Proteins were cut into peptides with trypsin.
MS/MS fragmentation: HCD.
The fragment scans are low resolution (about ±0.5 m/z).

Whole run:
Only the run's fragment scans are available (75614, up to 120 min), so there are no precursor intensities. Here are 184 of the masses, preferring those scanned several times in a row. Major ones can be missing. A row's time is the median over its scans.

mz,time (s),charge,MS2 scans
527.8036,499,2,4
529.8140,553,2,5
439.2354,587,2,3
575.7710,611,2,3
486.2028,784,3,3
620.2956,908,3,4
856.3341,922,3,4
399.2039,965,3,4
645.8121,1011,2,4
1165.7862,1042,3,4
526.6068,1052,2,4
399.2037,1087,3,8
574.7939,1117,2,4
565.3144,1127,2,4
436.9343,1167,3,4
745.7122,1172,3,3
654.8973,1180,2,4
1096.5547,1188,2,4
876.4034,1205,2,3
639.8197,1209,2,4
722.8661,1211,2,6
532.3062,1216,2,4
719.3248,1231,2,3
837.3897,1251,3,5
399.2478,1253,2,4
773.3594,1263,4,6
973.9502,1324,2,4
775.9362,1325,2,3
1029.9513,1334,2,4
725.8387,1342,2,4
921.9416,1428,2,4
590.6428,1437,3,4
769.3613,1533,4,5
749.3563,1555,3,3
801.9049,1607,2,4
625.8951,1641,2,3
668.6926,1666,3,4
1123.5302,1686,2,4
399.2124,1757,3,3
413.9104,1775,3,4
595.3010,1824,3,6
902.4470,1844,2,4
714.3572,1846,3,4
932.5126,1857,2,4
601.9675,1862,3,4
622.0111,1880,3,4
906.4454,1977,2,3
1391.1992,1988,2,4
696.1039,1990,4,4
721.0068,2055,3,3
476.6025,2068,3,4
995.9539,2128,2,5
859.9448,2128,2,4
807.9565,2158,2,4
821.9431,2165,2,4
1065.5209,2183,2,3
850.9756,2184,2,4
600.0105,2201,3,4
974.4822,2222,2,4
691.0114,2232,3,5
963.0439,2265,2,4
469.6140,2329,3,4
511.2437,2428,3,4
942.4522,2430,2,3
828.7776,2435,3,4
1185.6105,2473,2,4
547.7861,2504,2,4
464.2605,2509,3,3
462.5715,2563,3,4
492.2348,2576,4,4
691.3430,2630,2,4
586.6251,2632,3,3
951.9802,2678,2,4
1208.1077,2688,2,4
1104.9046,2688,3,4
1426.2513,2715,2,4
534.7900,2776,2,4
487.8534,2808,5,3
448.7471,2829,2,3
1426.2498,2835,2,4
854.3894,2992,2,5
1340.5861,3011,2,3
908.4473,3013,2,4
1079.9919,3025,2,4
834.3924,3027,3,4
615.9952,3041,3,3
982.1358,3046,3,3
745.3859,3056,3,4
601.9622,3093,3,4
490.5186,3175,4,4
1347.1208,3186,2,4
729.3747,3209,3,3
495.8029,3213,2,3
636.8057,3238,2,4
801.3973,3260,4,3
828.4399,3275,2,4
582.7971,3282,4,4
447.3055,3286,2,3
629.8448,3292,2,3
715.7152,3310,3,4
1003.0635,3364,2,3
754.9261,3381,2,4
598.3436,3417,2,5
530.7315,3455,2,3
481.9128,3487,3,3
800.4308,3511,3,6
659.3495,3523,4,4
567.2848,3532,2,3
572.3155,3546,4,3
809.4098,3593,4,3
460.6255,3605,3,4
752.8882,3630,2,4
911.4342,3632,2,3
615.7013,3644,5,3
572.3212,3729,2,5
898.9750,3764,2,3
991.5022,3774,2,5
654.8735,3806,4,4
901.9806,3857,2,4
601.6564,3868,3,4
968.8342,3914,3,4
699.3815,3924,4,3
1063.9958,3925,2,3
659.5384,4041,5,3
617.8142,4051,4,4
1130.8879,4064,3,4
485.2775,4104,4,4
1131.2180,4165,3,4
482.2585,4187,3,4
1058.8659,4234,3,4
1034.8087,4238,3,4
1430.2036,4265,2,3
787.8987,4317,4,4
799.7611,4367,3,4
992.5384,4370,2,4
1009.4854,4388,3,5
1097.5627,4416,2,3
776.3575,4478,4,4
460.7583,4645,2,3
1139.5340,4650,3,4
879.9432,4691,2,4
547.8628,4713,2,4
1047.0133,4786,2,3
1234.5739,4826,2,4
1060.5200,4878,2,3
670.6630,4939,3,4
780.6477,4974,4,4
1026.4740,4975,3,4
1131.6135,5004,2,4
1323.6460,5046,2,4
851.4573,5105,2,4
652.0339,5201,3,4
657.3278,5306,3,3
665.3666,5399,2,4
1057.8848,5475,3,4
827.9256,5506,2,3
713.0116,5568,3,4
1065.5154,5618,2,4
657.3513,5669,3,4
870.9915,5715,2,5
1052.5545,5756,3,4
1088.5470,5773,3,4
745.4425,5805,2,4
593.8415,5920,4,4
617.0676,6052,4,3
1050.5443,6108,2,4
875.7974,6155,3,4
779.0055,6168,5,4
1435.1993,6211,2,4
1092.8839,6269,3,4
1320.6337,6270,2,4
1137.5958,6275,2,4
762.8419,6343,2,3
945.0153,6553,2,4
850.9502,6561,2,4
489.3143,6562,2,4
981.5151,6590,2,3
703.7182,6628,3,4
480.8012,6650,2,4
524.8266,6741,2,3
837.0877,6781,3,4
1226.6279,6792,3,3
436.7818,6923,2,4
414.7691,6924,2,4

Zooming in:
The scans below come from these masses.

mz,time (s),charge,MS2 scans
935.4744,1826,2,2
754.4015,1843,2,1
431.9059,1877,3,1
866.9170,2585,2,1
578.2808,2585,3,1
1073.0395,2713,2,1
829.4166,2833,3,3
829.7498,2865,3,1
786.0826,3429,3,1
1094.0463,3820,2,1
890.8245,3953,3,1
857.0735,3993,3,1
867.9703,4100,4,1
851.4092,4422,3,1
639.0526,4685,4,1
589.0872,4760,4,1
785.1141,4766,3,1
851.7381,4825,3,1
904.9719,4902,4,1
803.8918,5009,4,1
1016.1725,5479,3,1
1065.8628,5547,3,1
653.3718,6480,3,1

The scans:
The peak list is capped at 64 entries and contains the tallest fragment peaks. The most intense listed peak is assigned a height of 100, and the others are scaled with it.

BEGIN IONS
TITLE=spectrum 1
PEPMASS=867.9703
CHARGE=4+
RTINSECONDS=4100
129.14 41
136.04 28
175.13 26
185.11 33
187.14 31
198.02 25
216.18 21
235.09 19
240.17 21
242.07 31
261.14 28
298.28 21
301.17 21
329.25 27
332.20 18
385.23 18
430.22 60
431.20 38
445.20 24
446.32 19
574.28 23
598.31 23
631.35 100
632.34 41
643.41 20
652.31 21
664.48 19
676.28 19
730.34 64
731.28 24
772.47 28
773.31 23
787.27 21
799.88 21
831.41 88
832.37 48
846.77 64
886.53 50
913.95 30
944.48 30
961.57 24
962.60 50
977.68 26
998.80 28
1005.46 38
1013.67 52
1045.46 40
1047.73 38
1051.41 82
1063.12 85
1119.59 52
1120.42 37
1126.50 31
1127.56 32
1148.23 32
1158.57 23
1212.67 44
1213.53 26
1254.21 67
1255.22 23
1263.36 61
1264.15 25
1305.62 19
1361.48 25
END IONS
Ranked matches: no peptide assigned

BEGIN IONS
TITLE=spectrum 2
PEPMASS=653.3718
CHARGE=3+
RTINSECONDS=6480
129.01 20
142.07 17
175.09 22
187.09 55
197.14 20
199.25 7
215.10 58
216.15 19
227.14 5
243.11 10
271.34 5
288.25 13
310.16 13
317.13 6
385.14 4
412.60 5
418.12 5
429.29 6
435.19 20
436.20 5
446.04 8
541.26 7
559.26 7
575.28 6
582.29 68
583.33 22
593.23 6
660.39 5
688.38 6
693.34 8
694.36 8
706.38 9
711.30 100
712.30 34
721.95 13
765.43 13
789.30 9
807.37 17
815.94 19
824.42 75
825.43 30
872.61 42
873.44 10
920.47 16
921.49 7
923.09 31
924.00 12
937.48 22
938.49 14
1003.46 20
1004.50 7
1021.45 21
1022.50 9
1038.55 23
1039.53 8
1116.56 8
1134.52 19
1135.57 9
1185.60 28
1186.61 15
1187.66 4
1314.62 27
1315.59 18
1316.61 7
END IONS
Ranked matches:
1. ITLTSKEFTLLEFFLR 0.99
Explained peaks: {"175.09": "y1", "288.25": "y2", "435.19": "y3", "582.29": "y4", "711.30": "y5", "824.42": "y6", "412.60": "y6 2+", "937.48": "y7", "1038.55": "y8", "1185.60": "y9", "593.23": "y9 2+", "1314.62": "y10", "721.95": "y11 2+", "765.43": "y12 2+", "815.94": "y13 2+", "872.61": "y14 2+", "923.09": "y15 2+", "215.10": "b2", "429.29": "b4", "920.47": "b8", "1021.45": "b9", "1134.52": "b10", "418.12": "y3-NH3", "693.34": "y5-H2O", "197.14": "b2-H2O", "310.16": "b3-H2O", "1003.46": "b9-H2O", "1116.56": "b10-H2O", "187.09": "a2", "436.20": "y3 iso1", "583.33": "y4 iso1", "712.30": "y5 iso1", "825.43": "y6 iso1", "921.49": "b8 iso1", "938.49": "y7 iso1", "1022.50": "b9 iso1", "1039.53": "y8 iso1", "1135.57": "b10 iso1", "1186.61": "y9 iso1", "1315.59": "y10 iso1"}

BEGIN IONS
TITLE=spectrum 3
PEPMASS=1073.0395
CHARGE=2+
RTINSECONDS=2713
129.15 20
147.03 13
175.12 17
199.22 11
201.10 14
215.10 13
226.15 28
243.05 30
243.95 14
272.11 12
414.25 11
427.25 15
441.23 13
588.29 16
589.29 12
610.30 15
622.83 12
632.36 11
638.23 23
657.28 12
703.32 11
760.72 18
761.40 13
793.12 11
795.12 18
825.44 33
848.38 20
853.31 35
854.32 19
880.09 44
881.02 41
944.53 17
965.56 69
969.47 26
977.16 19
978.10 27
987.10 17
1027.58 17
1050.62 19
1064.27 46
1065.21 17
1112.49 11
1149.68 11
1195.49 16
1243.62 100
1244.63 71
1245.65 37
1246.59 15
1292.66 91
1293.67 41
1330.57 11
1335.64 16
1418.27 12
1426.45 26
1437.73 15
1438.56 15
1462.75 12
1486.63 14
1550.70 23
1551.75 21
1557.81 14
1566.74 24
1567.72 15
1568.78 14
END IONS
Ranked matches:
1. TNPQFAGHPFGTTVTAETLR 0.90
Explained peaks: {"175.12": "y1", "1195.49": "y11", "1292.66": "y12", "1486.63": "y14", "1557.81": "y15", "965.56": "y18 2+", "441.23": "b4", "588.29": "b5", "853.31": "b8", "199.22": "b2-NH3", "1437.73": "b14-H2O", "825.44": "a8", "1064.27": "parent-H2O 2+", "854.32": "b8 iso1", "1293.67": "y12 iso1", "1438.56": "b14-H2O iso1"}

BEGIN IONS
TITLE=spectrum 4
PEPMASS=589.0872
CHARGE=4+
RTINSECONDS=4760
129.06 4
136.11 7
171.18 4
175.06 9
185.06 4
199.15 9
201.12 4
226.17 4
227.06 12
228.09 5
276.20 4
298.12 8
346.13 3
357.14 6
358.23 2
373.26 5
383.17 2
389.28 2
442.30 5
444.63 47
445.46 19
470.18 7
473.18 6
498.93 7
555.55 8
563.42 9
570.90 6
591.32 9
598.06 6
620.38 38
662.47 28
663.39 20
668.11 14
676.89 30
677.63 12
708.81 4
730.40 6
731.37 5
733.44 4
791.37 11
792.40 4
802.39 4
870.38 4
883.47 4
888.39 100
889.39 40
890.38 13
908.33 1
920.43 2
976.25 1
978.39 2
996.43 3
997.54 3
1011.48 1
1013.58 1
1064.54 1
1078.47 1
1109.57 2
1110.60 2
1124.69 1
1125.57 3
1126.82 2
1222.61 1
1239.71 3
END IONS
Ranked matches:
1. ARLEKGEVLENLIPEAFAVVR 0.99
Explained peaks: {"175.06": "y1", "373.26": "y3", "591.32": "y5", "662.47": "y6", "791.37": "y7", "888.39": "y8", "444.63": "y8 2+", "171.18": "b3 2+", "470.18": "b4", "883.47": "b8", "996.43": "b9", "498.93": "b9 2+", "1125.57": "b10", "563.42": "b10 2+", "1239.71": "b11", "620.38": "b11 2+", "676.89": "b12 2+", "733.44": "b13 2+", "870.38": "y8-H2O", "668.11": "b12-H2O 2+", "792.40": "y7 iso1", "889.39": "y8 iso1"}

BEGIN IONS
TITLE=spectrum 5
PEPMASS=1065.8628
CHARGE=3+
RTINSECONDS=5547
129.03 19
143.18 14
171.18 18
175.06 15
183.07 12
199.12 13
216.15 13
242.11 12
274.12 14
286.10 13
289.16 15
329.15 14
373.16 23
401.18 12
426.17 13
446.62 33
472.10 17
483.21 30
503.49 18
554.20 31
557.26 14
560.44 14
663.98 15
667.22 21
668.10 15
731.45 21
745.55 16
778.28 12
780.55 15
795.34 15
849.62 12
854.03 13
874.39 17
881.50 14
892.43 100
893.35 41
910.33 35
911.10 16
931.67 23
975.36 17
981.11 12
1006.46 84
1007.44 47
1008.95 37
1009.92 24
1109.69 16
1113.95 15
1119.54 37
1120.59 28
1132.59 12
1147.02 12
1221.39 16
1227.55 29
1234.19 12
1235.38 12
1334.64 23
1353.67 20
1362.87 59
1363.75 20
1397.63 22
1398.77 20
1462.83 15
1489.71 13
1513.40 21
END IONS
Ranked matches:
1. VADDAPLMERVEYMLQSQINPQLAGHGGR 0.99
Explained peaks: {"175.06": "y1", "289.16": "y3", "426.17": "y4", "483.21": "y5", "242.11": "y5 2+", "554.20": "y6", "667.22": "y7", "795.34": "y8", "892.43": "y9", "446.62": "y9 2+", "1006.46": "y10", "1119.54": "y11", "560.44": "y11 2+", "1334.64": "y13", "1462.83": "y14", "854.03": "y16 2+", "1362.87": "y24 2+", "1513.40": "y27 2+", "171.18": "b2", "286.10": "b3", "401.18": "b4", "472.10": "b5", "663.98": "b12 2+", "1489.71": "b13", "745.55": "b13 2+", "931.67": "b16 2+", "975.36": "b17 2+", "874.39": "y9-H2O", "1353.67": "y24-H2O 2+", "373.16": "a4", "893.35": "y9 iso1", "1007.44": "y10 iso1", "1120.59": "y11 iso1"}

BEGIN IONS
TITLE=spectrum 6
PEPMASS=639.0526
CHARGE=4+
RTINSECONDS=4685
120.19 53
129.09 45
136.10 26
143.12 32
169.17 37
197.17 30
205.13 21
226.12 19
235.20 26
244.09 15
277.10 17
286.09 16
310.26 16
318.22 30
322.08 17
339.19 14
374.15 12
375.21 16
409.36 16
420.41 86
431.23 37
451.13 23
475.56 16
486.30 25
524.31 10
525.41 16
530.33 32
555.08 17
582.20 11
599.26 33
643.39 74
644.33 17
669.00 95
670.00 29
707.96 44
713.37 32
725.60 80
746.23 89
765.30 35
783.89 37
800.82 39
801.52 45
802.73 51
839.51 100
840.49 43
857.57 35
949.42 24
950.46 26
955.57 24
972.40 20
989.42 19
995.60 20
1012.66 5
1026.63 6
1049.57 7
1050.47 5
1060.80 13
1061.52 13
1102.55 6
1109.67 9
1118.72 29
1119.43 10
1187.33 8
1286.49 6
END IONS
Ranked matches:
1. FGIDMN[Deamidated]TDHTLEEVGKQFDVTR 0.70
Explained peaks: {"375.21": "y3", "765.30": "y6", "950.46": "y8", "1049.57": "y9", "525.41": "y9 2+", "995.60": "y17 2+", "707.96": "y18 3+", "1118.72": "y19 2+", "746.23": "y19 3+", "783.89": "y20 3+", "205.13": "b2", "318.22": "b3", "1109.67": "y19-H2O 2+", "802.73": "b14 2+ or y21 3+", "120.19": "F immonium", "1050.47": "y9 iso1"}

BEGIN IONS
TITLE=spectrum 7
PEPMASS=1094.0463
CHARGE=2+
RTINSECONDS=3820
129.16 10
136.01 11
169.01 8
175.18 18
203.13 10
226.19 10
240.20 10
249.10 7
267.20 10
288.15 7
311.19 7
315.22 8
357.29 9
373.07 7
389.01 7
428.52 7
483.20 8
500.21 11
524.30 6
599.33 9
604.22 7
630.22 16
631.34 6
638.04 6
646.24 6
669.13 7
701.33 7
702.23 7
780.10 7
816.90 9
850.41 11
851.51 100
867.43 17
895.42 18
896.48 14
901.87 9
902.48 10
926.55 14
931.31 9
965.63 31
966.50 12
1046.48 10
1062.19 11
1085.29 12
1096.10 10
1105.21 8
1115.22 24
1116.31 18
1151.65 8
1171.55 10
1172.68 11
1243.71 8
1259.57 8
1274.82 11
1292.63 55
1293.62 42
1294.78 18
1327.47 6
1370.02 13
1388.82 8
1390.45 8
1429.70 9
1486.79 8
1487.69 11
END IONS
Relative to scan 3, this peptide measures about 42.01 Da heavier. Recurring here: scan 3's y1, y12, y14 and y18 2+. Moved by the same mass: that scan's b4 to 483.20, b5 to 630.22, b8 to 895.42.
Ranked matches:
1. [Acetyl]-TNPQFAGHPFGTTVTAETLR 0.99
Explained peaks: {"175.18": "y1", "288.15": "y2", "389.01": "y3", "1292.63": "y12", "1429.70": "y13", "1486.79": "y14", "965.63": "y18 2+", "483.20": "b4", "630.22": "b5", "701.33": "b6", "895.42": "b8", "500.21": "y4-H2O", "638.04": "y12-H2O 2+", "240.20": "b2-H2O", "867.43": "a8", "1085.29": "parent-H2O 2+", "631.34": "b5 iso1", "1293.62": "y12 iso1"}

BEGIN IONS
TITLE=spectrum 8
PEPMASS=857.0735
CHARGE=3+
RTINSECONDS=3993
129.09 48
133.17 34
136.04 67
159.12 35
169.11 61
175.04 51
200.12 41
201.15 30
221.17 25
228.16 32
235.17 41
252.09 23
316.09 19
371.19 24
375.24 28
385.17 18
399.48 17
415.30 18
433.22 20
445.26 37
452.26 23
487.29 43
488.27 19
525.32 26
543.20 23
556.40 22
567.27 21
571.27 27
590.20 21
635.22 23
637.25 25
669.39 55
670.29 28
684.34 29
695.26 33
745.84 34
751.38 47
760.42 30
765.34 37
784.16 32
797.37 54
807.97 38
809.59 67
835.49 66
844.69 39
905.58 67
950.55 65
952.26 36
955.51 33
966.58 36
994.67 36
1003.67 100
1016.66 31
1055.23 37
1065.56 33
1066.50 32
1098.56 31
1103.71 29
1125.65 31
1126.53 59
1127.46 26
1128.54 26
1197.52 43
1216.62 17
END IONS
Ranked matches:
1. FGIDM[Oxidation]NTDHTLEEVGKQFDVTR as its M+1 isotope 0.90
Explained peaks: {"175.04": "y1", "375.24": "y3", "637.25": "y5", "765.34": "y6", "950.55": "y8", "525.32": "y9 2+", "807.97": "y21 3+", "433.22": "b4", "760.42": "b13 2+", "966.58": "b17 2+", "1197.52": "b21 2+", "415.30": "b4-H2O", "751.38": "b13-H2O 2+ or y19 3+"}

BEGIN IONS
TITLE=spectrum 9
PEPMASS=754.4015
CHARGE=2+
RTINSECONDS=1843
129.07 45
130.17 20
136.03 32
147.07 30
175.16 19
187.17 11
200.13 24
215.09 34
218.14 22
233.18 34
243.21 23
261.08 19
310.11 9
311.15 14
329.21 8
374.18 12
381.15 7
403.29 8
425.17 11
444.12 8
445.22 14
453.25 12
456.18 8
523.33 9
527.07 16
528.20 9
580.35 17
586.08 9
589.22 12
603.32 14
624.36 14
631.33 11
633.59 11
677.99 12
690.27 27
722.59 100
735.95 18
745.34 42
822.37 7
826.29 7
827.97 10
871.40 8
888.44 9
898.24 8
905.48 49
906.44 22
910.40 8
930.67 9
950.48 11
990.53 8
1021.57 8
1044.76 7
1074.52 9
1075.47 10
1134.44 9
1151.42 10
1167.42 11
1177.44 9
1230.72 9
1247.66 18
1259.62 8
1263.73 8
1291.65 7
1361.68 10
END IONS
Ranked matches:
1. M[Oxidation]IINDPRYSALAK 0.99
Explained peaks: {"147.07": "y1", "218.14": "y2", "905.48": "y8", "453.25": "y8 2+", "1134.44": "y10", "1247.66": "y11", "624.36": "y11 2+", "261.08": "b2", "374.18": "b3", "603.32": "b5", "1177.44": "b10", "589.22": "b10 2+", "1361.68": "b12", "129.07": "y1-H2O", "200.13": "y2-H2O", "888.44": "y8-NH3", "243.21": "b2-H2O", "233.18": "a2", "745.34": "parent-H2O 2+", "136.03": "Y immonium", "906.44": "y8 iso1"}

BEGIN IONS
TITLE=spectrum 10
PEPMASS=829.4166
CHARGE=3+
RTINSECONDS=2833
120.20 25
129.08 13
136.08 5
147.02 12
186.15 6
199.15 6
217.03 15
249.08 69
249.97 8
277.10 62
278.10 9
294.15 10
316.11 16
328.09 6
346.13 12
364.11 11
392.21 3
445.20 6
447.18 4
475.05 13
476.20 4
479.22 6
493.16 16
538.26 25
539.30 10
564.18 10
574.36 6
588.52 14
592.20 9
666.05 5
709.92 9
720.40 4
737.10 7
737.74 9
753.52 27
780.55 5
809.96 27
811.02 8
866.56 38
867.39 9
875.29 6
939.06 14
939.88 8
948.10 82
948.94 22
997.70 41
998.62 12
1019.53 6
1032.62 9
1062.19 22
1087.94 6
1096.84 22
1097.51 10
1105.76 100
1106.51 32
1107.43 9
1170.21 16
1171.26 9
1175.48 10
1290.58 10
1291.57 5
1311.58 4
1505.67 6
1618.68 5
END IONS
Ranked matches:
1. FESEVYILSKDEGGRHTPFFK 0.99
Explained peaks: {"147.02": "y1", "294.15": "y2", "538.26": "y4", "1175.48": "y10", "588.52": "y10 2+", "1290.58": "y11", "709.92": "y12 2+", "1505.67": "y13", "753.52": "y13 2+", "1618.68": "y14", "809.96": "y14 2+", "866.56": "y15 2+", "948.10": "y16 2+", "997.70": "y17 2+", "1062.19": "y18 2+", "1105.76": "y19 2+", "737.74": "y19 3+", "1170.21": "y20 2+", "780.55": "y20 3+", "277.10": "b2", "364.11": "b3", "493.16": "b4", "592.20": "b5", "1311.58": "b11", "129.08": "y1-H2O", "939.06": "y16-H2O 2+", "346.13": "b3-H2O", "475.05": "b4-H2O", "574.36": "b5-H2O", "1087.94": "b19-H2O 2+", "249.08": "a2", "564.18": "a5", "1096.84": "b19 2+ or y19-H2O 2+", "136.08": "Y immonium", "476.20": "b4-H2O iso1", "539.30": "y4 iso1", "1291.57": "y11 iso1"}

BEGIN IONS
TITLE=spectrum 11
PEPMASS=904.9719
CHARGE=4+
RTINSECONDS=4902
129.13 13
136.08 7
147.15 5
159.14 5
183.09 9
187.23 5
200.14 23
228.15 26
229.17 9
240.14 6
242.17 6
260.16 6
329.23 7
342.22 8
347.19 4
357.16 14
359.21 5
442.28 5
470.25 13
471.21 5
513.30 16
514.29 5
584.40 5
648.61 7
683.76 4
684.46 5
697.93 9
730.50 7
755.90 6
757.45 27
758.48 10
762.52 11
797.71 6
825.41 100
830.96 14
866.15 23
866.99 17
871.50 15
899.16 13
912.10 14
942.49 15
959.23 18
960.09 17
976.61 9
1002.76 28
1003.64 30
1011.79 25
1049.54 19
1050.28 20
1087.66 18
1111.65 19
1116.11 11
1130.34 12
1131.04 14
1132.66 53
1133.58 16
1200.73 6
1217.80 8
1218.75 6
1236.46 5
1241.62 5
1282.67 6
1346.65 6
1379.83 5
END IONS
Ranked matches: no confident match

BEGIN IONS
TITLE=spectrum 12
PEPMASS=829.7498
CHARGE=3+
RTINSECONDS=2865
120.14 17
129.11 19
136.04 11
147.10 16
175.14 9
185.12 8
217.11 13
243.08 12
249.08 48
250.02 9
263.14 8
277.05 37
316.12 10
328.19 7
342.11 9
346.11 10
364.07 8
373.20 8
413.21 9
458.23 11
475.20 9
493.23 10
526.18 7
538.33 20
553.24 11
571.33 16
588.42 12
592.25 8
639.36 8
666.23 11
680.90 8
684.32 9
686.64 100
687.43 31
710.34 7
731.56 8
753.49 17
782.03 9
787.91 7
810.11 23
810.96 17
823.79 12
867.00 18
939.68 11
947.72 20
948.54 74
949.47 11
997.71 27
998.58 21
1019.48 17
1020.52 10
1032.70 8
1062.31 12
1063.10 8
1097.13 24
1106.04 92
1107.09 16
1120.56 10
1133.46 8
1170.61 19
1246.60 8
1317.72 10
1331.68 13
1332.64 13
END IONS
Ranked matches:
1. FESEVYILSKDEGGRHTPFFK as its M+1 isotope 0.85
Explained peaks: {"147.10": "y1", "538.33": "y4", "639.36": "y5", "588.42": "y10 2+", "710.34": "y12 2+", "753.49": "y13 2+", "810.11": "y14 2+", "997.71": "y17 2+", "1062.31": "y18 2+", "1106.04": "y19 2+", "277.05": "b2", "364.07": "b3", "493.23": "b4", "592.25": "b5", "1097.13": "b19 2+", "129.11": "y1-H2O", "346.11": "b3-H2O", "475.20": "b4-H2O", "249.08": "a2", "823.79": "parent-H2O 3+", "120.14": "F immonium", "136.04": "Y immonium"}

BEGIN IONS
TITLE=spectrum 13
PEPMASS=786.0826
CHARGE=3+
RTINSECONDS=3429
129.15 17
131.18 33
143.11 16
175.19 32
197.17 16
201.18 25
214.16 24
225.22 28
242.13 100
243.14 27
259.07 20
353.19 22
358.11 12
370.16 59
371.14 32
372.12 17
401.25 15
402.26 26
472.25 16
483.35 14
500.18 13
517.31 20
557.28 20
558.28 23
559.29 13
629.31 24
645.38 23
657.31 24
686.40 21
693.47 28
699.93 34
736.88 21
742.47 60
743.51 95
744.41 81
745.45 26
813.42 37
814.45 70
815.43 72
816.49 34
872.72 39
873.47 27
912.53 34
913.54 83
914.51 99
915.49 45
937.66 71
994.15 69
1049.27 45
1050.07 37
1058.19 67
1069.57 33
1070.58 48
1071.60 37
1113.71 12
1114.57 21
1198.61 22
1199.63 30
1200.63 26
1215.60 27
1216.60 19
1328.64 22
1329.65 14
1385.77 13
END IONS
Ranked matches:
1. LQQIEEETGLTIEQVKDINR 0.99
Explained peaks: {"175.19": "y1", "402.26": "y3", "517.31": "y4", "259.07": "y4 2+", "645.38": "y5", "1114.57": "y9", "1215.60": "y10", "1328.64": "y11", "1385.77": "y12", "693.47": "y12 2+", "937.66": "y16 2+", "994.15": "y17 2+", "1058.19": "y18 2+", "242.13": "b2", "370.16": "b3", "483.35": "b4", "500.18": "y4-NH3", "1198.61": "y10-NH3", "225.22": "b2-NH3", "353.19": "b3-NH3", "214.16": "a2", "872.72": "y7 or y15 2+", "1216.60": "y10 iso1", "1329.65": "y11 iso1"}

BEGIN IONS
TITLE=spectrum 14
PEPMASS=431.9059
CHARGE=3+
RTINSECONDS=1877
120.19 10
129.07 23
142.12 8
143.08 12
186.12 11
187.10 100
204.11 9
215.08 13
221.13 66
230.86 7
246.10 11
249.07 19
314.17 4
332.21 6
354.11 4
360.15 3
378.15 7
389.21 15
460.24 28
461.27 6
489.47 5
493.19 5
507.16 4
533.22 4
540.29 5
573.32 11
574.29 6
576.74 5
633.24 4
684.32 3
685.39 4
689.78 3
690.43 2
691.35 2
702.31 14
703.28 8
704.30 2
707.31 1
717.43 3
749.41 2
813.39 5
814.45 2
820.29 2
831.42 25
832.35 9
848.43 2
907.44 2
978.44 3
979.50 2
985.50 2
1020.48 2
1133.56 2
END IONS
Ranked matches:
1. TITFEEIAGKGK 0.99
Explained peaks: {"204.11": "y2", "332.21": "y3", "389.21": "y4", "460.24": "y5", "573.32": "y6", "702.31": "y7", "831.42": "y8", "978.44": "y9", "540.29": "y10 2+", "215.08": "b2", "129.07": "y1-H2O", "186.12": "y2-H2O", "314.17": "y3-H2O", "684.32": "y7-H2O", "685.39": "y7-NH3", "813.39": "y8-H2O", "187.10": "a2", "120.19": "F immonium", "461.27": "y5 iso1", "814.45": "y8-H2O iso1", "832.35": "y8 iso1", "979.50": "y9 iso1"}

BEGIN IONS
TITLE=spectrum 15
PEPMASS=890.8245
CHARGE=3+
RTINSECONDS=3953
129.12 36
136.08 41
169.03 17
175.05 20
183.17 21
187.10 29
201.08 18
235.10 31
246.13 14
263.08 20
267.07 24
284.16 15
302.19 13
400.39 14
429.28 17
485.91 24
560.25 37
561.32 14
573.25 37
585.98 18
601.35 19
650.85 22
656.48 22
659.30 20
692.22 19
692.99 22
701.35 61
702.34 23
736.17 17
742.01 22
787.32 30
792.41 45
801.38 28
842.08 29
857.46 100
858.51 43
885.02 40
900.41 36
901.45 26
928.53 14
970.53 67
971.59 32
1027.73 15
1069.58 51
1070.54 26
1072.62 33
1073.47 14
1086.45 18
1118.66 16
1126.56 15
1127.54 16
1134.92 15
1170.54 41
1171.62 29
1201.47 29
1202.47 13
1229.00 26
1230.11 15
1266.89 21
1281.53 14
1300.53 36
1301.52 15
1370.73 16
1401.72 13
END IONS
Ranked matches:
1. RVGETLMIGDEVTVTVLGVKGNQVR 0.99
Explained peaks: {"175.05": "y1", "573.25": "y5", "701.35": "y6", "857.46": "y8", "429.28": "y8 2+", "970.53": "y9", "485.91": "y9 2+", "1069.58": "y10", "1170.54": "y11", "585.98": "y11 2+", "1370.73": "y13", "787.32": "b7", "900.41": "b8", "1072.62": "b10", "1201.47": "b11", "601.35": "b11 2+", "1300.53": "b12", "650.85": "b12 2+", "1401.72": "b13", "801.38": "b15 2+", "1134.92": "b22 2+", "742.01": "b14-H2O 2+", "792.41": "b15-H2O 2+", "842.08": "b16-H2O 2+", "129.12": "a1", "1126.56": "b22-NH3 2+ or b22-H2O 2+", "885.02": "parent-H2O 3+", "702.34": "y6 iso1", "858.51": "y8 iso1", "901.45": "b8 iso1", "971.59": "y9 iso1", "1070.54": "y10 iso1", "1073.47": "b10 iso1", "1171.62": "y11 iso1", "1202.47": "b11 iso1", "1301.52": "b12 iso1"}

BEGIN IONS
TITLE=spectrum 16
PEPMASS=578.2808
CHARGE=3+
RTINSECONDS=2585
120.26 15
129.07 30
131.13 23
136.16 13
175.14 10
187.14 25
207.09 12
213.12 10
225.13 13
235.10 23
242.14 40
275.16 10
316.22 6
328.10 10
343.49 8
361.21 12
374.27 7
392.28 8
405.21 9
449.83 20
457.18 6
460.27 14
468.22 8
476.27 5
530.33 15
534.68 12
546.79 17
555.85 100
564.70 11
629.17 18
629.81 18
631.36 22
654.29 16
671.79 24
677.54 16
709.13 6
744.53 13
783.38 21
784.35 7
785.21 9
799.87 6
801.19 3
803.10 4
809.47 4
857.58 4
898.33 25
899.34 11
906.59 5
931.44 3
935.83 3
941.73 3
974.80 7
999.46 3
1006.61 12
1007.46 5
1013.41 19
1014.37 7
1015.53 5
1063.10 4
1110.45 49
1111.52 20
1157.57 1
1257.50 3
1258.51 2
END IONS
Ranked matches:
1. IQYAFPDN[Deamidated]EGHVSVR 0.98
Explained peaks: {"175.14": "y1", "361.21": "y3", "460.27": "y4", "654.29": "y6", "783.38": "y7", "392.28": "y7 2+", "898.33": "y8", "449.83": "y8 2+", "1013.41": "y9", "1110.45": "y10", "555.85": "y10 2+", "1257.50": "y11", "629.17": "y11 2+", "242.14": "b2", "405.21": "b3", "476.27": "b4", "546.79": "y10-H2O 2+", "225.13": "b2-NH3", "136.16": "Y immonium", "784.35": "y7 iso1", "899.34": "y8 iso1", "1014.37": "y9 iso1", "1111.52": "y10 iso1", "1258.51": "y11 iso1"}

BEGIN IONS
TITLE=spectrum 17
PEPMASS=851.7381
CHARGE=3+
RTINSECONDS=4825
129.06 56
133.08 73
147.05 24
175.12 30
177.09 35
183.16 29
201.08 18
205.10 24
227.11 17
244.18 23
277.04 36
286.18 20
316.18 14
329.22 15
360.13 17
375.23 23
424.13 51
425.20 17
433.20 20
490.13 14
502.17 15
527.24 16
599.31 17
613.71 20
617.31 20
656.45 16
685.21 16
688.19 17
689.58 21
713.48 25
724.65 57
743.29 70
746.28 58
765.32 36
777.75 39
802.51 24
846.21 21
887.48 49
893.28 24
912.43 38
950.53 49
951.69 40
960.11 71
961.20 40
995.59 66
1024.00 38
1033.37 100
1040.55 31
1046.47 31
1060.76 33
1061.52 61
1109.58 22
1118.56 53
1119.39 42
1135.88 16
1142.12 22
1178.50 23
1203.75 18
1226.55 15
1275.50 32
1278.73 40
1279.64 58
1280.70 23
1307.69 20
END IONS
Ranked matches:
1. FGIDMN[Deamidated]TDHTLEEVGKQFDVTR 0.95
Explained peaks: {"175.12": "y1", "375.23": "y3", "490.13": "y4", "765.32": "y6", "893.28": "y7", "950.53": "y8", "1178.50": "y10", "1307.69": "y11", "887.48": "y15 2+", "995.59": "y17 2+", "1060.76": "y18 2+", "1118.56": "y19 2+", "746.28": "y19 3+", "1203.75": "y21 2+", "205.10": "b2", "433.20": "b4", "688.19": "b12 2+", "802.51": "b14 2+", "1109.58": "y19-H2O 2+", "177.09": "a2"}

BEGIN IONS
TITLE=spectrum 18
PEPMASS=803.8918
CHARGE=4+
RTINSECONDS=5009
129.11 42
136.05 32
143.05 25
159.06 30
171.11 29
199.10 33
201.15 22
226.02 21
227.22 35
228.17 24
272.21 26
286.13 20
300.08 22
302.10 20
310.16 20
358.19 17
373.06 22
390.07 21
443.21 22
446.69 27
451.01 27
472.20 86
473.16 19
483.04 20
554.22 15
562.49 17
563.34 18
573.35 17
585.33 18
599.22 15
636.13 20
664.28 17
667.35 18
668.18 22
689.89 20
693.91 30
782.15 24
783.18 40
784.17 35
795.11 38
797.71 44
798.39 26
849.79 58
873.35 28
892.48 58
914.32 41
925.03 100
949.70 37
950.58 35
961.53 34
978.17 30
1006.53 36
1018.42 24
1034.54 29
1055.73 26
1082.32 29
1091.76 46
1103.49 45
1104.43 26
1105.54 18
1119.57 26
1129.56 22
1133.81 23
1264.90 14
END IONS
Ranked matches:
1. VADDAPLMERVEYM[Oxidation]LQSQ[Deamidated]INPQLAGHGGR 0.35
2. VADDAPLMERVEYM[Oxidation]LQ[Deamidated]SQINPQLAGHGGR 0.30
3. VADDAPLMERVEYM[Oxidation]LQSQINPQLAGHGGR as its M+1 isotope 0.10
4. VADDAPLM[Oxidation]ERVEYMLQSQINPQLAGHGGR as its M+1 isotope 0.05
Explained peaks, assuming the first: {"554.22": "y6", "667.35": "y7", "892.48": "y9", "446.69": "y9 2+", "1006.53": "y10", "1119.57": "y11", "171.11": "b2", "286.13": "b3", "472.20": "b5", "599.22": "b11 2+", "143.05": "a2", "664.28": "b7-H2O or b12 2+", "136.05": "Y immonium", "473.16": "b5 iso1"}

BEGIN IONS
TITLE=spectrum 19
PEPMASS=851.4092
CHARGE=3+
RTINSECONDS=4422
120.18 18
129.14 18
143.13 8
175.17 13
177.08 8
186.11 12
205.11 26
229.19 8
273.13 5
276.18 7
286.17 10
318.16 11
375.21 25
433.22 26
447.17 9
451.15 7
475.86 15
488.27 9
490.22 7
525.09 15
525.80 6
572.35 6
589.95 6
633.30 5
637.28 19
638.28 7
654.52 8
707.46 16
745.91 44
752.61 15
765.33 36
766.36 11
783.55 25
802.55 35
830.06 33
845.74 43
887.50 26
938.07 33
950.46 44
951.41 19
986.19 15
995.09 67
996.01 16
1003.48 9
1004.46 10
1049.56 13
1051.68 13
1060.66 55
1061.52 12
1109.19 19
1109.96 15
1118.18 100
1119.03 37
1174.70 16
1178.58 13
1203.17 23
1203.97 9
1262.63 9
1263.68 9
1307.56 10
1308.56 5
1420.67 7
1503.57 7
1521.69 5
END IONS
Relative to scan 17, this peptide measures about 0.99 Da lighter. The peaks in common include scan 17's y8, y10, y11, y15 2+, y17 2+, y18 2+, y19 2+ and y19 3+.
Ranked matches:
1. FGIDMNTDHTLEEVGKQFDVTR 0.99
Explained peaks: {"175.17": "y1", "276.18": "y2", "375.21": "y3", "490.22": "y4", "637.28": "y5", "765.33": "y6", "447.17": "y7 2+", "950.46": "y8", "475.86": "y8 2+", "1049.56": "y9", "1178.58": "y10", "589.95": "y10 2+", "1307.56": "y11", "654.52": "y11 2+", "1420.67": "y12", "1521.69": "y13", "830.06": "y14 2+", "887.50": "y15 2+", "938.07": "y16 2+", "995.09": "y17 2+", "1060.66": "y18 2+", "707.46": "y18 3+", "1118.18": "y19 2+", "745.91": "y19 3+", "1174.70": "y20 2+", "783.55": "y20 3+", "1203.17": "y21 2+", "205.11": "b2", "318.16": "b3", "433.22": "b4", "1503.57": "b13", "986.19": "y17-H2O 2+", "1051.68": "y18-H2O 2+", "1109.19": "y19-H2O 2+", "177.08": "a2", "752.61": "b13 2+ or y13-H2O 2+", "845.74": "parent-H2O 3+", "638.28": "y5 iso1", "766.36": "y6 iso1", "951.41": "y8 iso1", "1308.56": "y11 iso1"}

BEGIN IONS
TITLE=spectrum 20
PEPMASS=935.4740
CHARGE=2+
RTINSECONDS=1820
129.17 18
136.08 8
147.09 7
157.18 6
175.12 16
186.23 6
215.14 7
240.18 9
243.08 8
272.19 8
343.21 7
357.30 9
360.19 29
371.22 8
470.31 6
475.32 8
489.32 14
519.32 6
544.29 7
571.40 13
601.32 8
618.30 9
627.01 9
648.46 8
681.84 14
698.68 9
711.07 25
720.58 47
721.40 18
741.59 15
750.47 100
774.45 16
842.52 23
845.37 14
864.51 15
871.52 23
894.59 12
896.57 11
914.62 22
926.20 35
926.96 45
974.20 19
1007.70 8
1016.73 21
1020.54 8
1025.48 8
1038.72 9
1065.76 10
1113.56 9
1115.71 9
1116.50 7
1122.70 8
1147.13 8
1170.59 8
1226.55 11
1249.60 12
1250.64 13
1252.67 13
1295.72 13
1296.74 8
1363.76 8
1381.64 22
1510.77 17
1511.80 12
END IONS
Ranked matches:
1. AAIDQQLREAGVEEQGR 0.99
Explained peaks: {"175.12": "y1", "360.19": "y3", "489.32": "y4", "618.30": "y5", "774.45": "y7", "845.37": "y8", "750.47": "y13 2+", "864.51": "y15 2+", "371.22": "b4", "896.57": "b8", "1025.48": "b9", "1252.67": "b12", "627.01": "b12 2+", "1381.64": "b13", "1510.77": "b14", "157.18": "y1-H2O", "215.14": "y2-NH3", "601.32": "y5-NH3", "1113.56": "y10-NH3", "1226.55": "y11-NH3", "1363.76": "b13-H2O", "926.96": "parent-H2O 2+", "1511.80": "b14 iso1"}

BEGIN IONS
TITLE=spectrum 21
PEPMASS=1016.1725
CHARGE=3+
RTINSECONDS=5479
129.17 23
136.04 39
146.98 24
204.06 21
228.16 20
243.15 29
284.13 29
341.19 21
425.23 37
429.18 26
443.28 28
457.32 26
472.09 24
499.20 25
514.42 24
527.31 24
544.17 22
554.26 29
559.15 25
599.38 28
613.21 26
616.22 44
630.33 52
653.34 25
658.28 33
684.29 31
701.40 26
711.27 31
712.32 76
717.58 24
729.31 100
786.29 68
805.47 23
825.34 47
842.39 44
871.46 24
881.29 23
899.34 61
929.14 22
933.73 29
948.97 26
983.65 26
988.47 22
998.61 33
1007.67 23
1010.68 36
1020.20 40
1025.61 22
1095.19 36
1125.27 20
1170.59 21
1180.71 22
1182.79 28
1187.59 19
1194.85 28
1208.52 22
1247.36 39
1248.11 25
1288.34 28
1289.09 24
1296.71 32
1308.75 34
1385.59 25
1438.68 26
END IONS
Ranked matches:
1. GNYHSVSITIN[Deamidated]ATHIEQVETLYEELGK 0.90
Explained peaks: {"146.98": "y1", "204.06": "y2", "1180.71": "y10", "1308.75": "y11", "988.47": "y17 2+", "1095.19": "y19 2+", "1288.34": "y23 2+", "1438.68": "y25 2+", "472.09": "b4", "559.15": "b5", "658.28": "b6", "1187.59": "b11", "805.47": "b15 2+", "983.65": "b18 2+", "129.17": "y1-H2O", "429.18": "y4-NH3", "1170.59": "b11-NH3", "136.04": "Y immonium"}

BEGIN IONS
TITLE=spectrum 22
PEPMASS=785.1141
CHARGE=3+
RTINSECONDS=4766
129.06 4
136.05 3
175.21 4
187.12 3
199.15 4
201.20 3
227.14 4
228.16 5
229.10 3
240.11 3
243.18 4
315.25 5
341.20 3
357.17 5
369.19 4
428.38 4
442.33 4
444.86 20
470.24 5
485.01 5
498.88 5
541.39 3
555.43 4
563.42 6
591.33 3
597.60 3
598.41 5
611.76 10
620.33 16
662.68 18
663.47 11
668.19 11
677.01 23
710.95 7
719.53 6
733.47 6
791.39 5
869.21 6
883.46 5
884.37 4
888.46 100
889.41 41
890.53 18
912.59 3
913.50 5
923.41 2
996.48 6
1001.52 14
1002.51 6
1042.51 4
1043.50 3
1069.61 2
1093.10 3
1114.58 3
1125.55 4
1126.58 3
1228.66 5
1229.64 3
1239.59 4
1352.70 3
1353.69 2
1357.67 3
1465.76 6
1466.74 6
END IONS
Same neutral mass as scan 4, in a different charge state and at about the same time. Shared peaks include that scan's b11 2+, b12 2+, b13 2+, y1, y5, y7, y8 and y8 2+.
Ranked matches:
1. ARLEKGEVLENLIPEAFAVVR 0.99
Explained peaks: {"175.21": "y1", "187.12": "y3 2+", "591.33": "y5", "791.39": "y7", "888.46": "y8", "444.86": "y8 2+", "1001.52": "y9", "1114.58": "y10", "1228.66": "y11", "1357.67": "y12", "228.16": "b2", "341.20": "b3", "470.24": "b4", "598.41": "b5", "883.46": "b8", "996.48": "b9", "498.88": "b9 2+", "1125.55": "b10", "563.42": "b10 2+", "1239.59": "b11", "620.33": "b11 2+", "1352.70": "b12", "677.01": "b12 2+", "1465.76": "b13", "733.47": "b13 2+", "611.76": "b11-NH3 2+ or b11-H2O 2+", "668.19": "b12-H2O 2+ or b12-NH3 2+", "889.41": "y8 iso1", "1002.51": "y9 iso1", "1126.58": "b10 iso1", "1229.64": "y11 iso1", "1353.69": "b12 iso1", "1466.74": "b13 iso1"}

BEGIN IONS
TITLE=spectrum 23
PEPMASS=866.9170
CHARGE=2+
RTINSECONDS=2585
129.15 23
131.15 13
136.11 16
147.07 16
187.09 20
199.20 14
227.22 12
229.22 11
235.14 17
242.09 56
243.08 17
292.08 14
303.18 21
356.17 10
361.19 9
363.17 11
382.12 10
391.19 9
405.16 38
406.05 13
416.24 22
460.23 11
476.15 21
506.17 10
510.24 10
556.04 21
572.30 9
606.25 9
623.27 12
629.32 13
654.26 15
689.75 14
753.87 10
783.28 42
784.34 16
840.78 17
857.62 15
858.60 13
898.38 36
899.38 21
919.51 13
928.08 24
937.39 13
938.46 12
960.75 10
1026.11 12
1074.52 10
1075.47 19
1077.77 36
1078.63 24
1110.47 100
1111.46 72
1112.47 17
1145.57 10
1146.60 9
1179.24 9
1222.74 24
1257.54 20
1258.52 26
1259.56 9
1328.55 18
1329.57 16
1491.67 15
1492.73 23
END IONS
The same neutral mass as scan 16, in a different charge state and at about the same time. Shared peaks include scan 16's y3, y4, y6, y7, y8, y10, y11 and y11 2+.
Ranked matches:
1. IQYAFPDN[Deamidated]EGHVSVR 0.98
Explained peaks: {"361.19": "y3", "460.23": "y4", "654.26": "y6", "783.28": "y7", "898.38": "y8", "1110.47": "y10", "1257.54": "y11", "629.32": "y11 2+", "1328.55": "y12", "1491.67": "y13", "242.09": "b2", "405.16": "b3", "476.15": "b4", "623.27": "b5", "606.25": "b5-NH3", "136.11": "Y immonium", "406.05": "b3 iso1", "784.34": "y7 iso1", "899.38": "y8 iso1", "1111.46": "y10 iso1", "1329.57": "y12 iso1"}

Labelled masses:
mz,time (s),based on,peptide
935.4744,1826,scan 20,AAIDQQLREAGVEEQGR
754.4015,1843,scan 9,M[Oxidation]IINDPRYSALAK
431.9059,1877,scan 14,TITFEEIAGKGK
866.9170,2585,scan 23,IQYAFPDN[Deamidated]EGHVSVR
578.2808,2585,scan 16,IQYAFPDN[Deamidated]EGHVSVR
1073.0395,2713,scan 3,TNPQFAGHPFGTTVTAETLR
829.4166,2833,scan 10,FESEVYILSKDEGGRHTPFFK
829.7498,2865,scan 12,FESEVYILSKDEGGRHTPFFK as its M+1 isotope
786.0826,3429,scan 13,LQQIEEETGLTIEQVKDINR
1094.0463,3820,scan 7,[Acetyl]-TNPQFAGHPFGTTVTAETLR
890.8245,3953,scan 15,RVGETLMIGDEVTVTVLGVKGNQVR
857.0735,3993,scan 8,FGIDM[Oxidation]NTDHTLEEVGKQFDVTR as its M+1 isotope
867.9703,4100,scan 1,not assigned
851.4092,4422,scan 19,FGIDMNTDHTLEEVGKQFDVTR
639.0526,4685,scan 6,FGIDMN[Deamidated]TDHTLEEVGKQFDVTR (uncertain)
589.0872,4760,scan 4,ARLEKGEVLENLIPEAFAVVR
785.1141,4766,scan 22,ARLEKGEVLENLIPEAFAVVR
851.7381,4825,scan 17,FGIDMN[Deamidated]TDHTLEEVGKQFDVTR
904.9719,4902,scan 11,not assigned
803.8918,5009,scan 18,VADDAPLMERVEYM[Oxidation]LQSQ[Deamidated]INPQLAGHGGR (only a guess)
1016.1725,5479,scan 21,GNYHSVSITIN[Deamidated]ATHIEQVETLYEELGK
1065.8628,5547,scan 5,VADDAPLMERVEYMLQSQINPQLAGHGGR
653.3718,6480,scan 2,ITLTSKEFTLLEFFLR